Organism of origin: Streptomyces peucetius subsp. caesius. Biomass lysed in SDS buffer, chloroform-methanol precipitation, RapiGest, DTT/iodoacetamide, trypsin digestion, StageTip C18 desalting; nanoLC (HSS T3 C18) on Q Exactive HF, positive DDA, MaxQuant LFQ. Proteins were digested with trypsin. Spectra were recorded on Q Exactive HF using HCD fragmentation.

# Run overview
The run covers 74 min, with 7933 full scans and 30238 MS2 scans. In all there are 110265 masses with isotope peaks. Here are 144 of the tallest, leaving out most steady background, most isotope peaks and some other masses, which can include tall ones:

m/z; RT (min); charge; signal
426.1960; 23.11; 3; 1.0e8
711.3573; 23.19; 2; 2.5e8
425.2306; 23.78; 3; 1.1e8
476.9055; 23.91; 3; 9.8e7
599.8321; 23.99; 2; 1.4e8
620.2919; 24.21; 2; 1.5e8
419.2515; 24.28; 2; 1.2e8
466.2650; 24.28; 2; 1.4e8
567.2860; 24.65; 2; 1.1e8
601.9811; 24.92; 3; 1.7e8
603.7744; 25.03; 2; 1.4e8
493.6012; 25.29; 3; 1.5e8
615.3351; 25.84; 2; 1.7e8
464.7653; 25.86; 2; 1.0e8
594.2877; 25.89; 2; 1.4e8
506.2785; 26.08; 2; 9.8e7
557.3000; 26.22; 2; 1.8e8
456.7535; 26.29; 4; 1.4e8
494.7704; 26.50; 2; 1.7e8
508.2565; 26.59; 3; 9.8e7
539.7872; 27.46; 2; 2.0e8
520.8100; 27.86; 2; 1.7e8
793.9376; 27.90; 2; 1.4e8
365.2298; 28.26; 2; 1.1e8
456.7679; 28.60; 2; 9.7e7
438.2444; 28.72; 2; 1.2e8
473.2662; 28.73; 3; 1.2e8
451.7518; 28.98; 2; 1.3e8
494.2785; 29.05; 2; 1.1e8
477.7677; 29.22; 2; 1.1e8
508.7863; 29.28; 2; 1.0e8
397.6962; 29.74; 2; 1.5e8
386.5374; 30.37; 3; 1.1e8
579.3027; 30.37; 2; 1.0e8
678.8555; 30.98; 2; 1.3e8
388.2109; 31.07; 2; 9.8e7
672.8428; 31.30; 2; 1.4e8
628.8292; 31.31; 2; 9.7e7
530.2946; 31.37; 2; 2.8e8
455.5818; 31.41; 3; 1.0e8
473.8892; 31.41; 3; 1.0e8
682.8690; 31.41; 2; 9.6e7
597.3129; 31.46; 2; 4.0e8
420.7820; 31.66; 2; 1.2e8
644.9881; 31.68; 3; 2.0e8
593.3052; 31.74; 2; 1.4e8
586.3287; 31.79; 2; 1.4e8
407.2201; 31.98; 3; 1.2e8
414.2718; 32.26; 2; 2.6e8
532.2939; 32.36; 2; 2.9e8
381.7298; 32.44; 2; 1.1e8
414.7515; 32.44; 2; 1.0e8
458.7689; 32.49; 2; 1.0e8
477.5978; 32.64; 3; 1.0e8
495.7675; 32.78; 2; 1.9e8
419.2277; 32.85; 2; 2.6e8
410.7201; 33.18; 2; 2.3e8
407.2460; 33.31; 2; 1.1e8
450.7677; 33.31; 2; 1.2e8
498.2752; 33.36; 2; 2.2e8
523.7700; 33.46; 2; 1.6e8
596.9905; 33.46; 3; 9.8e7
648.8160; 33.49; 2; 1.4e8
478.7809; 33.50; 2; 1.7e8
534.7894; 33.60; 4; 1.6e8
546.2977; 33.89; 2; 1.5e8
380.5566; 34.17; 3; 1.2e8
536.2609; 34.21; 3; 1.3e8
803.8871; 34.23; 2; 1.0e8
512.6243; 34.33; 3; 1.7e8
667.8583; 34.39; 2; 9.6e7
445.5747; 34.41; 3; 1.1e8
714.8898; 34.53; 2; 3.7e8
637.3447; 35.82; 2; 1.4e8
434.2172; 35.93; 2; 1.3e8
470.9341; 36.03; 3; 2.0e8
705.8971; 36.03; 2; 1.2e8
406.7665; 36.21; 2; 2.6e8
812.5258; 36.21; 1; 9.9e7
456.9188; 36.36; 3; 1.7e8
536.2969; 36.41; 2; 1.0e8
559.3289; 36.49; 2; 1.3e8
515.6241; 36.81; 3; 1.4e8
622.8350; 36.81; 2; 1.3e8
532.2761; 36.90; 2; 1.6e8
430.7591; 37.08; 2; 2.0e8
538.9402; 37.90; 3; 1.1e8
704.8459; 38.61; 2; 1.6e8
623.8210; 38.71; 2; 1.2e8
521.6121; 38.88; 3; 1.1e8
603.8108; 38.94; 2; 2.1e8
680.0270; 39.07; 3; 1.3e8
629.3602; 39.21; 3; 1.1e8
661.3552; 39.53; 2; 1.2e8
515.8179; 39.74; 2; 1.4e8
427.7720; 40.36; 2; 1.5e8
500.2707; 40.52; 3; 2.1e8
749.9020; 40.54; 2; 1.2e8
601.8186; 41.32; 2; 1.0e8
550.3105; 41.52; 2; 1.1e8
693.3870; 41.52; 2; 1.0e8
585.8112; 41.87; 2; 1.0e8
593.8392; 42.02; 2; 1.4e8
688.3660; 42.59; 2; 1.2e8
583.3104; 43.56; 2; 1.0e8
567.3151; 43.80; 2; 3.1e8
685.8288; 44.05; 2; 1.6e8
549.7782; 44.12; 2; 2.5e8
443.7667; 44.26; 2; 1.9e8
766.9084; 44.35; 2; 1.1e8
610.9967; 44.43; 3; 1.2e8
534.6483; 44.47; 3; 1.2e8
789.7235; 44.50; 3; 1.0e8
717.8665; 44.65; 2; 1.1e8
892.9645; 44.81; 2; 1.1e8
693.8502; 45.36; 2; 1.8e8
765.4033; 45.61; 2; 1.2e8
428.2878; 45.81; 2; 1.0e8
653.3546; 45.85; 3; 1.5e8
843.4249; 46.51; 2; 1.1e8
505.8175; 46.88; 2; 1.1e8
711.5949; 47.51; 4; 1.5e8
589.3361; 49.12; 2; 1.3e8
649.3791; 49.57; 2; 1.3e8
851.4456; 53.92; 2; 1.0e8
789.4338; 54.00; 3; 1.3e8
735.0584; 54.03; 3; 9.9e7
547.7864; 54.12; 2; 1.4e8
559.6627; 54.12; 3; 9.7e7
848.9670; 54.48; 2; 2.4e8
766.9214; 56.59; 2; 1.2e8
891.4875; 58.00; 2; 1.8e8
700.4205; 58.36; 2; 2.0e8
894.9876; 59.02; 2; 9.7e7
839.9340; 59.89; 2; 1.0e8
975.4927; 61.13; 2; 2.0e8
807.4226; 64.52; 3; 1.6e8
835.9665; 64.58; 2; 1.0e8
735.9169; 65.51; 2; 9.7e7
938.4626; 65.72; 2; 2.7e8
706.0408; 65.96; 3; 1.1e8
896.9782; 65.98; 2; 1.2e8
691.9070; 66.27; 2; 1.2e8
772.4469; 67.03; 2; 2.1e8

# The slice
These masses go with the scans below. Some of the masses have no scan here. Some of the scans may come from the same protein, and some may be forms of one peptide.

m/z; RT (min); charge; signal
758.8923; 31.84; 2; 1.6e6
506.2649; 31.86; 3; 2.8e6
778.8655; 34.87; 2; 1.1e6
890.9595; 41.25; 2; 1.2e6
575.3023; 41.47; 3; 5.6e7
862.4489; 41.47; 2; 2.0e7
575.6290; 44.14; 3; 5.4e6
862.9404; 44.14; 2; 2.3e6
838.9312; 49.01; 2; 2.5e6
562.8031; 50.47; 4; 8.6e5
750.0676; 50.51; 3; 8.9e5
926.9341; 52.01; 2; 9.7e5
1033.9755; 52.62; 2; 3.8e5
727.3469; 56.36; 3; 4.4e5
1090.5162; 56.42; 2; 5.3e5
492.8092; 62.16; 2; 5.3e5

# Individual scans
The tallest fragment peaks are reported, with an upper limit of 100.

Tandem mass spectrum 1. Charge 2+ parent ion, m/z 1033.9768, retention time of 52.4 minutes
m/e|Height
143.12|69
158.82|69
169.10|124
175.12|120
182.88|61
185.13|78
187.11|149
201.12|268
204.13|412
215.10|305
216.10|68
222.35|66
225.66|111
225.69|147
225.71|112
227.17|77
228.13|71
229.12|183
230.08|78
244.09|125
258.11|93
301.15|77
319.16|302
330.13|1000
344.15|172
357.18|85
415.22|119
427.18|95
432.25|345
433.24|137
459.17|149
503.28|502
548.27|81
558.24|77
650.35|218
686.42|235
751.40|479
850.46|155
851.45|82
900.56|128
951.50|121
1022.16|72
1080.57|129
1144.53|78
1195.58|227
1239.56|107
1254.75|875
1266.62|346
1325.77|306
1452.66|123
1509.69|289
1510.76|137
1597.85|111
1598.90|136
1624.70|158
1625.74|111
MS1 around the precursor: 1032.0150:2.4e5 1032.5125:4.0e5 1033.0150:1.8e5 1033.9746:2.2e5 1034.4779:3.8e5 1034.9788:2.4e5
Best hit: VDDLDGGEADETVTFALDGK
Certainty: 99%
Also possible: n/a
Source protein: Lsr2 family protein (OGH68_20570, A0ABY6IBP0)
Explained peaks:
204.13  y2 +GK
319.16  y3 +D
432.25  y4 +L
503.28  y5 +A
650.35  y6 +F
751.40  y7 +T
850.46  y8 +V
951.50  y9 +T
1080.57  y10 +E
1195.58  y11 +D
1266.62  y12 +A
1452.66  y14 +GE
1509.69  y15 +G
215.10  b2 +VD
330.13  b3 +D
558.24  b5 +LD
301.15  y3-18
415.22  y4-17
187.11  a2
185.13  AL internal
201.12  TV internal
229.12  DL internal
230.08  DGG internal
244.09  GGE internal
258.11  GEA internal
344.15  DDL internal
357.18  ALDG internal
433.24  TFAL internal
459.17  DDLD internal

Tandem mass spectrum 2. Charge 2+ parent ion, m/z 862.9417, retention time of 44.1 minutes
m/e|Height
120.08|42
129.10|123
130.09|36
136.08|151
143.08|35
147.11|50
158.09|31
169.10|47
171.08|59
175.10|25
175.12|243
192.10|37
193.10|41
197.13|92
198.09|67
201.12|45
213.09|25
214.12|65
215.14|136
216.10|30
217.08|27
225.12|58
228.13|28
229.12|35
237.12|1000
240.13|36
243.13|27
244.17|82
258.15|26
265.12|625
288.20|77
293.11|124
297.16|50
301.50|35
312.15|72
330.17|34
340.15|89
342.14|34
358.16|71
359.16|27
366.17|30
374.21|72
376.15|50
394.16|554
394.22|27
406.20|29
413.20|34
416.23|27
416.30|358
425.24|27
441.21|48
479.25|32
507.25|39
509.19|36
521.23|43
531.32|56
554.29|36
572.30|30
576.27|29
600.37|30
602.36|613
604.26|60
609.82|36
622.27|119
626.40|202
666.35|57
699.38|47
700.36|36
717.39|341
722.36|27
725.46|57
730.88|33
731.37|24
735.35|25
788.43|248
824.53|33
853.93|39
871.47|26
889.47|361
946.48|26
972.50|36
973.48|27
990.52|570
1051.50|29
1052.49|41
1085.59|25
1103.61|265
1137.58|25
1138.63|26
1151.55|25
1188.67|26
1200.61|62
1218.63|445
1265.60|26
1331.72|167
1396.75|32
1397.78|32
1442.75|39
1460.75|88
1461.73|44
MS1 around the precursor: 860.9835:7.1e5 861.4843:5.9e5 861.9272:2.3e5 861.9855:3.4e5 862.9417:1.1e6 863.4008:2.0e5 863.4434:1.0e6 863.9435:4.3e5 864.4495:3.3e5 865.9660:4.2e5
Best hit: TYEIDLTTAN(deam)ADKLR
Certainty: 99%
Also possible: n/a
Source protein: Lsr2 family protein (OGH68_20570, A0ABY6IBP0)
Explained peaks:
175.12  y1 +R
288.20  y2 +L
416.30  y3 +K
531.32  y4 +D
602.36  y5 +A
717.39  y6 +N(deam)
788.43  y7 +A
889.47  y8 +T
990.52  y9 +T
1103.61  y10 +L
1218.63  y11 +D
609.82  y11^2
1331.72  y12 +I
1460.75  y13 +E
730.88  y13^2
265.12  b2 +TY
394.16  b3 +E
507.25  b4 +I
622.27  b5 +D
735.35  b6 +L
158.09  y1-17
699.38  y6-18
700.36  y6-17
871.47  y8-18
1085.59  y10-18
1442.75  y13-18
722.36  y13-17^2
376.15  b3-18
604.26  b5-18
237.12  a2
366.17  a3
479.25  a4
853.93  parent-18^2
197.13  LT-18 internal
201.12  ID-28 internal
215.14  LT internal
225.12  EI-18 internal
229.12  ID internal
243.13  EI internal
293.11  YE internal
312.15  DLT-18 internal
330.17  DLT internal
340.15  EID-18 internal
358.16  EID internal
359.16  TAN(deam)A internal
406.20  YEI internal
521.23  YEID internal
136.08  immonium Y

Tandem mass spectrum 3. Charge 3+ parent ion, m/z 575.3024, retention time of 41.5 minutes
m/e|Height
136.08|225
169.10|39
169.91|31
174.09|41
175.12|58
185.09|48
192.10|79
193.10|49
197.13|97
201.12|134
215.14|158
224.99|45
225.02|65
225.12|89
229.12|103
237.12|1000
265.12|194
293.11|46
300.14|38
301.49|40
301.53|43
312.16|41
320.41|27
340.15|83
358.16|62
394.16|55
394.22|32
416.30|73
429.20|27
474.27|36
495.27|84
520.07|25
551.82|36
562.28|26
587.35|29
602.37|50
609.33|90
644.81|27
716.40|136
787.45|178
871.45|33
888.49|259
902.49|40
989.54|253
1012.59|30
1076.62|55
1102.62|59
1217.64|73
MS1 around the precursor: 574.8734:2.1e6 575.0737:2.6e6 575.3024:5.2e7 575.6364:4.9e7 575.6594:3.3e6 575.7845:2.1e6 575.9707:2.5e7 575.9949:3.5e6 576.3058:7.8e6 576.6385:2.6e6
Against scan 2, the neutral mass is about 0.98 Da lighter. Shared peaks include that scan's b2, b3, y1, y3 and y5. Moved by the same mass: that scan's y6 to 716.40, y7 to 787.45, y8 to 888.49, y9 to 989.54, y10 to 1102.62.
Best hit: TYEIDLTTANADKLR
Certainty: 99%
Also possible: n/a
Source protein: Lsr2 family protein (OGH68_20570, A0ABY6IBP0)
Explained peaks:
175.12  y1 +R
416.30  y3 +KL
602.37  y5 +AD
716.40  y6 +N
787.45  y7 +A
888.49  y8 +T
989.54  y9 +T
495.27  y9^2
1102.62  y10 +L
551.82  y10^2
1217.64  y11 +D
609.33  y11^2
265.12  b2 +TY
394.16  b3 +E
871.45  y8-17
237.12  a2
197.13  LT-18 internal
201.12  ID-28 internal
215.14  LT internal
229.12  ID internal
293.11  YE internal
340.15  EID-18 internal
358.16  EID internal
136.08  immonium Y

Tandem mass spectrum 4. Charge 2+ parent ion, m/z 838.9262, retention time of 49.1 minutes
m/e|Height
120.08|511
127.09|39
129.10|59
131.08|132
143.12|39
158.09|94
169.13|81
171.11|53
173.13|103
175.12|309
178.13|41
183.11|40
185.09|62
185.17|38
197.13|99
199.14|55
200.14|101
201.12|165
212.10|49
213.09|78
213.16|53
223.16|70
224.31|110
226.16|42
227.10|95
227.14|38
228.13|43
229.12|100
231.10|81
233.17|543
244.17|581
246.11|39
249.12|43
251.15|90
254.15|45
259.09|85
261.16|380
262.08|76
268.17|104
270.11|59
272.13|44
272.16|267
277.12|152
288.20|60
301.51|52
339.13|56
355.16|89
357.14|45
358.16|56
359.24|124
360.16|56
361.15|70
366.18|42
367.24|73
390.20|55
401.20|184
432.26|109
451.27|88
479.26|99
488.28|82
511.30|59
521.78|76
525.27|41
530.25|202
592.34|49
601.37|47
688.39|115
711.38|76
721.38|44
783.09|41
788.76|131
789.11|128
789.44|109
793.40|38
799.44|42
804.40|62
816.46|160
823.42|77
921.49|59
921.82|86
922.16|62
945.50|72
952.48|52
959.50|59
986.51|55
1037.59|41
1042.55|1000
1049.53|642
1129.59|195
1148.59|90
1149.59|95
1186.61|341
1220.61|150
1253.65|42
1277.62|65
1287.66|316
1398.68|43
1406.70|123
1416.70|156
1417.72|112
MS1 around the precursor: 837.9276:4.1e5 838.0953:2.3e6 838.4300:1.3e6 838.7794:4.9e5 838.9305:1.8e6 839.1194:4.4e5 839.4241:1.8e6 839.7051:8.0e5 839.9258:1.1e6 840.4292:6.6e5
Best hit: LFETGSPEQSLEAIR
Certainty: 99%
Also possible: n/a
Explained peaks:
175.12  y1 +R
288.20  y2 +I
359.24  y3 +A
488.28  y4 +E
601.37  y5 +L
688.39  y6 +S
816.46  y7 +Q
945.50  y8 +E
1042.55  y9 +P
521.78  y9^2
1129.59  y10 +S
1186.61  y11 +G
1287.66  y12 +T
1416.70  y13 +E
261.16  b2 +LF
390.20  b3 +E
158.09  y1-17
799.44  y7-17
1398.68  y13-18
233.17  a2
246.11  TGS internal
355.16  PEQ internal
401.20  SLEA internal
120.08  immonium F

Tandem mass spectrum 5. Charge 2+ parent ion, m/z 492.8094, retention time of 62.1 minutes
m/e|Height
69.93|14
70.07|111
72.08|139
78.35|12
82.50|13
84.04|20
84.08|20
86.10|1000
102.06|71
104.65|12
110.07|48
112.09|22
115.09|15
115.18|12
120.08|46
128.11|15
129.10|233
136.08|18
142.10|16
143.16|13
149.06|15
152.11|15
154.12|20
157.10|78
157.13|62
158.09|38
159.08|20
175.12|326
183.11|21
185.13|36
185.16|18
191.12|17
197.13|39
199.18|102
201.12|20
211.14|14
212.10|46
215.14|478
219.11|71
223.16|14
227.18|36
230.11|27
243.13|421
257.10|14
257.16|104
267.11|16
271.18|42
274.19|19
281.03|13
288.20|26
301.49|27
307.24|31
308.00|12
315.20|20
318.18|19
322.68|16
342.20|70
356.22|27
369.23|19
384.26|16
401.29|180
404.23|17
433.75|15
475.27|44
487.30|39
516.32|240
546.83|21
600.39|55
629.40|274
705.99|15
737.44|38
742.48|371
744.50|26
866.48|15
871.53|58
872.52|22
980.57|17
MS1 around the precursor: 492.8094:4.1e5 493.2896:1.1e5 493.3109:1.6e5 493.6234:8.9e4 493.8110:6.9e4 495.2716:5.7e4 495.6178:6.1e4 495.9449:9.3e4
Best hit: LEIIDLIR
Certainty: 99%
Also possible: n/a
Source protein: Cyclic dehypoxanthine futalosine synthase (mqnC, A0ABY6I9P9)
Explained peaks:
175.12  y1 +R
288.20  y2 +I
401.29  y3 +L
516.32  y4 +D
629.40  y5 +I
315.20  y5^2
742.48  y6 +I
871.53  y7 +E
243.13  b2 +LE
356.22  b3 +I
158.09  y1-17
271.18  y2-17
384.26  y3-17
215.14  a2
199.18  II-28 internal
227.18  II internal
342.20  IID internal
84.04  immonium E-18
86.10  immonium L/I
102.06  immonium E
112.09  immonium R-17
Probable co-eluting peptide: GVASALLEHIAAVAR [z=3] - b2 157.10, y5 487.30, y6 600.39, y7 737.44, y8 866.48

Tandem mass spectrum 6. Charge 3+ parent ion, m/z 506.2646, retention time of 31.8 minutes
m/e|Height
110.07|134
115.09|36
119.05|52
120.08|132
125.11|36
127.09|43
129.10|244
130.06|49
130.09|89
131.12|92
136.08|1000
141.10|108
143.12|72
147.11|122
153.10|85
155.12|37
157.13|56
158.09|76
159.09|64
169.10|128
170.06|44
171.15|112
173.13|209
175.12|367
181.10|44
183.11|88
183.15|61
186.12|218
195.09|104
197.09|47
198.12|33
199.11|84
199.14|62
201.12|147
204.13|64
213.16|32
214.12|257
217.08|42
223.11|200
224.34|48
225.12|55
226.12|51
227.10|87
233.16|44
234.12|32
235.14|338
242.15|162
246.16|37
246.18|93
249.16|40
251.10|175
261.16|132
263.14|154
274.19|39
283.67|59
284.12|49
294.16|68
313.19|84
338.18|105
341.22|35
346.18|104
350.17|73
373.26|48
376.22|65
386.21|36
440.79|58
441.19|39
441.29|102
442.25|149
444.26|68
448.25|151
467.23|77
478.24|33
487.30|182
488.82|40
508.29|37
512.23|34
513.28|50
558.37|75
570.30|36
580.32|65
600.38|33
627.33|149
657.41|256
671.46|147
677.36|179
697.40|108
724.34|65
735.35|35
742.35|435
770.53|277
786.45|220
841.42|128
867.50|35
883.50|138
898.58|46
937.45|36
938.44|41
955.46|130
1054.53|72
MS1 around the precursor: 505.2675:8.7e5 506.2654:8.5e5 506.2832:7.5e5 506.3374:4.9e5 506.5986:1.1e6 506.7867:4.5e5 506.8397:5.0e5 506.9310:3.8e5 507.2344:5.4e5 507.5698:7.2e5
Best hit: LSYVVNVN(deam)GGHGTAK
Certainty: 99%
Also possible: n/a
Explained peaks:
147.11  y1 +K
376.22  y4 +GTA
513.28  y5 +H
570.30  y6 +G
627.33  y7 +G
742.35  y8 +N(deam)
841.42  y9 +V
955.46  y10 +N
478.24  y10^2
1054.53  y11 +V
201.12  b2 +LS
129.10  y1-18
130.09  y1-17
724.34  y8-18
937.45  y10-18
938.44  y10-17
183.11  b2-18
346.18  b3-18
173.13  a2
313.19  VVN internal
350.17  SYV internal
110.07  immonium H
136.08  immonium Y

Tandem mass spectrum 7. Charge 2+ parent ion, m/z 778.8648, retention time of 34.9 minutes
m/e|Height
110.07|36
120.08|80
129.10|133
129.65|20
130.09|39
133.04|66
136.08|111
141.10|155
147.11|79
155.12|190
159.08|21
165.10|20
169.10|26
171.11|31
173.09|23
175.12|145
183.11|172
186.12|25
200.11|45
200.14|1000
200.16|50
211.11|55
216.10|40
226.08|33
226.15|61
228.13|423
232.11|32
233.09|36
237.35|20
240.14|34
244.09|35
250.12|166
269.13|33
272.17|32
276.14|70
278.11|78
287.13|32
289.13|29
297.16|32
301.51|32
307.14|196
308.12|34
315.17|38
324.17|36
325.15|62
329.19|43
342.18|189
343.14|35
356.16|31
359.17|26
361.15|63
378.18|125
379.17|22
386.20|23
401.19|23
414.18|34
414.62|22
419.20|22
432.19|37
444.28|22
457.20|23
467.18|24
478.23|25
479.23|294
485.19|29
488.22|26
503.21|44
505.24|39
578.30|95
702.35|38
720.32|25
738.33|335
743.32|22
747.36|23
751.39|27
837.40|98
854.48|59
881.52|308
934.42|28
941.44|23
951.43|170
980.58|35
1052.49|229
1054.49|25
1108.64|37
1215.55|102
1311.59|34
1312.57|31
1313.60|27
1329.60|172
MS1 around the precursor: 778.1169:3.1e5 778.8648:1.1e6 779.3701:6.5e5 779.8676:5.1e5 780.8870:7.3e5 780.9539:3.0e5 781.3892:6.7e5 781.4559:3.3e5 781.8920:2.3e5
Best hit: NINYTNVC(cam)VTAC(cam)K
Certainty: 99%
Also possible: n/a
Source protein: Cyclic dehypoxanthine futalosine synthase (mqnC, A0ABY6I9P9)
Explained peaks:
147.11  y1 +K
307.14  y2 +C(cam)
378.18  y3 +A
479.23  y4 +T
578.30  y5 +V
738.33  y6 +C(cam)
837.40  y7 +V
951.43  y8 +N
1052.49  y9 +T
1215.55  y10 +Y
1329.60  y11 +N
228.13  b2 +NI
342.18  b3 +N
505.24  b4 +Y
129.10  y1-18
130.09  y1-17
289.13  y2-18
361.15  y3-17
934.42  y8-17
1311.59  y11-18
1312.57  y11-17
211.11  b2-17
324.17  b3-18
325.15  b3-17
488.22  b4-17
200.14  a2
173.09  TA internal
216.10  TN internal
250.12  NY-28 internal
278.11  NY internal
297.16  TNV-18 internal
315.17  TNV internal
359.17  VC(cam)V internal
432.19  C(cam)VTA internal
478.23  YTNV internal
133.04  immonium C(cam)
136.08  immonium Y

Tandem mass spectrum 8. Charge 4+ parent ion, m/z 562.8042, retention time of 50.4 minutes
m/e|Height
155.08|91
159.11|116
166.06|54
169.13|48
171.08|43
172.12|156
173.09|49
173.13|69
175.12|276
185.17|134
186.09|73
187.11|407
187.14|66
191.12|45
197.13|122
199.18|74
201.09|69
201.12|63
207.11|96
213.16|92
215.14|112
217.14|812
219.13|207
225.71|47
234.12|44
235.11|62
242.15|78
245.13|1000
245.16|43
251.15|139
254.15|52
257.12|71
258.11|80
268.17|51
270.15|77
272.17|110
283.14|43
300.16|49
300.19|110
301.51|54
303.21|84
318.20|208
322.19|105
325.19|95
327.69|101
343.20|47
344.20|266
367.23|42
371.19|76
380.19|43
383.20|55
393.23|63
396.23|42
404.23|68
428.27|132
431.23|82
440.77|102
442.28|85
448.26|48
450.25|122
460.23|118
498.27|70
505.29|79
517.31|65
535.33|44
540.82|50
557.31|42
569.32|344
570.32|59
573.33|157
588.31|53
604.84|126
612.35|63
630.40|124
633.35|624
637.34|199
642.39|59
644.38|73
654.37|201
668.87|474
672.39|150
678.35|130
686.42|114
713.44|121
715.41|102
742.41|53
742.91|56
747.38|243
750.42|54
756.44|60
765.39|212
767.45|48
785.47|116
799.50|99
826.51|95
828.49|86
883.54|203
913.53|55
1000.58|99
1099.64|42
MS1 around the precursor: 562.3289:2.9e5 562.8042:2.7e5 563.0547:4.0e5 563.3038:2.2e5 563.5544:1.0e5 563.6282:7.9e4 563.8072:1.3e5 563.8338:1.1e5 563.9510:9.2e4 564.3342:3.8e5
Best hit: IHAAGLDSFAGAGAELLPERPR
Certainty: 99%
Also possible: n/a
Source protein: Cyclic dehypoxanthine futalosine synthase (mqnC, A0ABY6I9P9)
Explained peaks:
175.12  y1 +R
272.17  y2 +P
428.27  y3 +R
654.37  y5 +PE
327.69  y5^2
767.45  y6 +L
440.77  y7^2 +L
505.29  y8^2 +E
540.82  y9^2 +A
569.32  y10^2 +G
604.84  y11^2 +A
633.35  y12^2 +G
668.87  y13^2 +A
742.41  y14^2 +F
251.15  b2 +IH
322.19  b3 +A
393.23  b4 +A
450.25  b5 +G
678.35  b7 +LD
765.39  b8 +S
383.20  b8^2
637.34  y5-17
750.42  y6-17
747.38  b8-18
186.09  GAG internal
242.15  AGL internal
257.12  AGAG internal
258.11  GAE internal
371.19  GAEL internal
742.91  y14^2+i

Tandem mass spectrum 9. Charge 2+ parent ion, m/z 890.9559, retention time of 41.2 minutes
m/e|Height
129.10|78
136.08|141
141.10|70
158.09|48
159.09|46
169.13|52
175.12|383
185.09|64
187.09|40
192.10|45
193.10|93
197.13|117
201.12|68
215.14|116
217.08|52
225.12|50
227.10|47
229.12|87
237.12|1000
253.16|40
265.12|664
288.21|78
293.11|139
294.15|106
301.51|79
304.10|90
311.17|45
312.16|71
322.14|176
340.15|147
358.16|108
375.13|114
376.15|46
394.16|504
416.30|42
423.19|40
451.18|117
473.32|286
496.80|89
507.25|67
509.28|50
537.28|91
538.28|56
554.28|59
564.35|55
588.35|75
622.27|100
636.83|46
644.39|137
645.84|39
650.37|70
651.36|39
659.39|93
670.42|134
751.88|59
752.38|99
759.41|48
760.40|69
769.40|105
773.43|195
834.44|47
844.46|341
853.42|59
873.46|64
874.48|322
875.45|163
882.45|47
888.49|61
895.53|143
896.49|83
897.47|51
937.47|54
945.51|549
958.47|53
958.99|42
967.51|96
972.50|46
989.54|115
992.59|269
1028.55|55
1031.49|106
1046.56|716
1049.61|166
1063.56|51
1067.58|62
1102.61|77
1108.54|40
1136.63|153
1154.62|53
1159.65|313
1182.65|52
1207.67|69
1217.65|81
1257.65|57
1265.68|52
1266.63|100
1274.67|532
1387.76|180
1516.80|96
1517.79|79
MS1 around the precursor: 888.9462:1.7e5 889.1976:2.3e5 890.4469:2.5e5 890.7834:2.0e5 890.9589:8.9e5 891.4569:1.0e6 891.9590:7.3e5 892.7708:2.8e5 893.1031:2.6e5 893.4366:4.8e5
Against scan 3, the neutral mass is about 57.01 Da heavier. Shared peaks include scan 3's b2, b3 and y1. Shifted by that mass: that scan's y3 to 473.32, y5 to 659.39, y6 to 773.43, y7 to 844.46, y8 to 945.51.
Best hit: TYEIDLTTANADK(cam)LR
Certainty: 70%
Also possible: n/a
Source protein: Lsr2 family protein (OGH68_20570, A0ABY6IBP0), if the peptide is right
Explained peaks:
175.12  y1 +R
288.21  y2 +L
473.32  y3 +K(cam)
588.35  y4 +D
659.39  y5 +A
773.43  y6 +N
844.46  y7 +A
945.51  y8 +T
1046.56  y9 +T
1159.65  y10 +L
1274.67  y11 +D
1387.76  y12 +I
1516.80  y13 +E
265.12  b2 +TY
394.16  b3 +E
507.25  b4 +I
622.27  b5 +D
158.09  y1-17
1028.55  y9-18
1257.65  y11-17
376.15  b3-18
237.12  a2
882.45  parent-17^2
197.13  LT-18 internal
201.12  ID-28 internal
215.14  LT internal
229.12  ID internal
293.11  YE internal
340.15  EID-18 internal
358.16  EID internal
136.08  immonium Y

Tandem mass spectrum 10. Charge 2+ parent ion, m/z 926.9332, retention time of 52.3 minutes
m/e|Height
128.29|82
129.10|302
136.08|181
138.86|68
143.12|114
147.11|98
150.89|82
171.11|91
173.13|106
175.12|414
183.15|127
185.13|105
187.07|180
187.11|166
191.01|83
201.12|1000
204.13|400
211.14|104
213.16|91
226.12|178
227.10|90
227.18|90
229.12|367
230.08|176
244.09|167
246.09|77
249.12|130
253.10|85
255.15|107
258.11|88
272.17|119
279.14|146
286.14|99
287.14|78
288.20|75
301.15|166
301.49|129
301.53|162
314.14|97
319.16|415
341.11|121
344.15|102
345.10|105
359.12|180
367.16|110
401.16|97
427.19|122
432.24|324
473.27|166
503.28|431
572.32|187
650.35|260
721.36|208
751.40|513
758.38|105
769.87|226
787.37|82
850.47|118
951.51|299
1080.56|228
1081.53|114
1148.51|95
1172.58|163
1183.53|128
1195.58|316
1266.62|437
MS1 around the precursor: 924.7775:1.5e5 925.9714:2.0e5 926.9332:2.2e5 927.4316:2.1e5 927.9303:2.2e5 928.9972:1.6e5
Against scan 1, this peptide measures about 214.09 Da lighter. Recurring here: scan 1's y5, y6, y7, y8, y9, y10, y11 and y12. Shifted by that mass: scan 1's b5 to 344.15 (b3 here).
Best hit: DLDGGEADETVTFALDGK
Certainty: 90%
Also possible: n/a
Source protein: Lsr2 family protein (OGH68_20570, A0ABY6IBP0)
Explained peaks:
147.11  y1 +K
204.13  y2 +G
319.16  y3 +D
432.24  y4 +L
503.28  y5 +A
650.35  y6 +F
751.40  y7 +T
850.47  y8 +V
951.51  y9 +T
1080.56  y10 +E
1195.58  y11 +D
1266.62  y12 +A
229.12  b2 +DL
344.15  b3 +D
401.16  b4 +G
129.10  y1-18
187.11  y2-17
301.15  y3-18
201.12  a2
185.13  AL internal
187.07  GE internal
230.08  DGG internal
244.09  GGE internal
249.12  TF internal
258.11  GEA internal
286.14  LDG internal
359.12  DGGE internal

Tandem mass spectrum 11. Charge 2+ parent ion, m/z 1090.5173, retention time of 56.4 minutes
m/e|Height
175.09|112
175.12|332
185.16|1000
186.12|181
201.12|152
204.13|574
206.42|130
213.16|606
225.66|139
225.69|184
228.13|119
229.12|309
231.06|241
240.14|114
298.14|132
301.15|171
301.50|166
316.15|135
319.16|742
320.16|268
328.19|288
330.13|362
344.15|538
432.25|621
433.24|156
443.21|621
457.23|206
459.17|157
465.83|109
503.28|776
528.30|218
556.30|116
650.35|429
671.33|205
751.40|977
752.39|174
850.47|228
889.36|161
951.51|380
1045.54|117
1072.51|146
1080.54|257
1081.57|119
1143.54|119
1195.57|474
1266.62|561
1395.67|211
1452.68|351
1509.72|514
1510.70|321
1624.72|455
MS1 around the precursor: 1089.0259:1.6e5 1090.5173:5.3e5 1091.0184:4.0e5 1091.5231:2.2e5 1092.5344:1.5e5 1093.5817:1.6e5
Against scan 1, this peptide measures about 113.08 Da heavier. Recurring here: that scan's y6, y7, y8, y9, y11, y12, y14 and y15. Moved by the same mass: that scan's b2 to 328.19 (b3 here), b3 to 443.21 (b4 here), b5 to 671.33 (b6 here).
Best hit: LVDDLDGGEADETVTFALDGK
Certainty: 99%
Also possible: n/a
Source protein: Lsr2 family protein (OGH68_20570, A0ABY6IBP0)
Explained peaks:
204.13  y2 +GK
319.16  y3 +D
432.25  y4 +L
503.28  y5 +A
650.35  y6 +F
751.40  y7 +T
850.47  y8 +V
951.51  y9 +T
1080.54  y10 +E
1195.57  y11 +D
1266.62  y12 +A
1395.67  y13 +E
1452.68  y14 +G
1509.72  y15 +G
1624.72  y16 +D
213.16  b2 +LV
328.19  b3 +D
443.21  b4 +D
556.30  b5 +L
671.33  b6 +D
186.12  y2-18
301.15  y3-18
185.16  a2
528.30  a5
201.12  TV internal
229.12  DL internal
231.06  DD internal
320.16  TFA internal
330.13  VDD internal
344.15  DDL internal
433.24  TFAL internal
459.17  DDLD internal

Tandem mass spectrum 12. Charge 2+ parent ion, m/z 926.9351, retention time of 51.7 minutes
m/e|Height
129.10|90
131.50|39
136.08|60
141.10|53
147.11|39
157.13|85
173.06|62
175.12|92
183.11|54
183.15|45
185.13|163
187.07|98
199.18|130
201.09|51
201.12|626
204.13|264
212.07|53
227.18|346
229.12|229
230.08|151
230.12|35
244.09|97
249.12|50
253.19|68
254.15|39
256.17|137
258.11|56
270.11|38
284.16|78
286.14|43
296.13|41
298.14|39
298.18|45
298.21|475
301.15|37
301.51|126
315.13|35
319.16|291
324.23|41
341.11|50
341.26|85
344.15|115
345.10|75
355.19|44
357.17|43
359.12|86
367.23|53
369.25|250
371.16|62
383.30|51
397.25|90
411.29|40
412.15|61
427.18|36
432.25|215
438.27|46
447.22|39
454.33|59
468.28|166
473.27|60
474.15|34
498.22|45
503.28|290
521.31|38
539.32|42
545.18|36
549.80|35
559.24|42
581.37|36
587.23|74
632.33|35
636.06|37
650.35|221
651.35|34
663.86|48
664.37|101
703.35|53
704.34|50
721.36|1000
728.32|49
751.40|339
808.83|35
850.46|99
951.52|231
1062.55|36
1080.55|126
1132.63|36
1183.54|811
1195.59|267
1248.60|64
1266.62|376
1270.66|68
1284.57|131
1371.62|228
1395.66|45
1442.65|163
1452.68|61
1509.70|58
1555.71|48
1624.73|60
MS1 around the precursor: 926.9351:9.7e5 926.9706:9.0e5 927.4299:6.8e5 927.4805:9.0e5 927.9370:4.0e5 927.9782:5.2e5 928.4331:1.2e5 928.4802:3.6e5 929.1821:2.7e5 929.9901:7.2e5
Same precursor as scan 10. Recurring here: that scan's y5, y6, y7, y8, y9, y10, y11 and y12.
Best hit: DLDGGEADETVTFALDGK
Certainty: 90%
Also possible: n/a
Source protein: Lsr2 family protein (OGH68_20570, A0ABY6IBP0)
Explained peaks:
147.11  y1 +K
204.13  y2 +G
319.16  y3 +D
432.25  y4 +L
503.28  y5 +A
650.35  y6 +F
751.40  y7 +T
850.46  y8 +V
951.52  y9 +T
1080.55  y10 +E
1195.59  y11 +D
1266.62  y12 +A
1395.66  y13 +E
1452.68  y14 +G
1509.70  y15 +G
1624.73  y16 +D
229.12  b2 +DL
344.15  b3 +D
587.23  b6 +GGE
129.10  y1-18
301.15  y3-18
632.33  y6-18
1062.55  y10-18
1248.60  y12-18
201.12  a2
230.08  DGG internal
244.09  GGE internal
258.11  GEA internal
286.14  LDG internal
315.13  GGEA internal
357.17  ALDG internal
359.12  DGGE internal

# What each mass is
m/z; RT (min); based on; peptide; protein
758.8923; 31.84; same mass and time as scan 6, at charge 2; LSYVVNVN(deam)GGHGTAK; -
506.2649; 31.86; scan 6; LSYVVNVN(deam)GGHGTAK; -
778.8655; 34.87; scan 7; NINYTNVC(cam)VTAC(cam)K; mqnC
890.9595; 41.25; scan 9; TYEIDLTTANADK(cam)LR (uncertain); Lsr2 family protein (A0ABY6IBP0), if the peptide is right
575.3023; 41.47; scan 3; TYEIDLTTANADKLR; Lsr2 family protein (A0ABY6IBP0)
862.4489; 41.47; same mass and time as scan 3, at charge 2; TYEIDLTTANADKLR; Lsr2 family protein (A0ABY6IBP0)
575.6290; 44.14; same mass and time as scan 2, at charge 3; TYEIDLTTAN(deam)ADKLR; Lsr2 family protein (A0ABY6IBP0)
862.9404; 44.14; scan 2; TYEIDLTTAN(deam)ADKLR; Lsr2 family protein (A0ABY6IBP0)
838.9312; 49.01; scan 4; LFETGSPEQSLEAIR; -
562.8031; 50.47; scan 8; IHAAGLDSFAGAGAELLPERPR; mqnC
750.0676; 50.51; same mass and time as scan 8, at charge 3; IHAAGLDSFAGAGAELLPERPR; mqnC
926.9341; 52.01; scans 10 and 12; DLDGGEADETVTFALDGK; Lsr2 family protein (A0ABY6IBP0)
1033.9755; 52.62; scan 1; VDDLDGGEADETVTFALDGK; Lsr2 family protein (A0ABY6IBP0)
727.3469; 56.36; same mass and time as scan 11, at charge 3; LVDDLDGGEADETVTFALDGK; Lsr2 family protein (A0ABY6IBP0)
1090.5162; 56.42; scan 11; LVDDLDGGEADETVTFALDGK; Lsr2 family protein (A0ABY6IBP0)
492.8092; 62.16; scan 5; LEIIDLIR; mqnC

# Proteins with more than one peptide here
- Scans 1, 2, 3, 10, 11 and 12: 4 peptides of Lsr2 family protein (OGH68_20570, A0ABY6IBP0). These scans cover residues 9-44 of its 111 residues. Scan 9 may belong here too.
- Scans 5, 7 and 8: 3 peptides of Cyclic dehypoxanthine futalosine synthase (mqnC, A0ABY6I9P9). These scans cover residues 63-75, 169-190 and 337-344 of its 399 residues.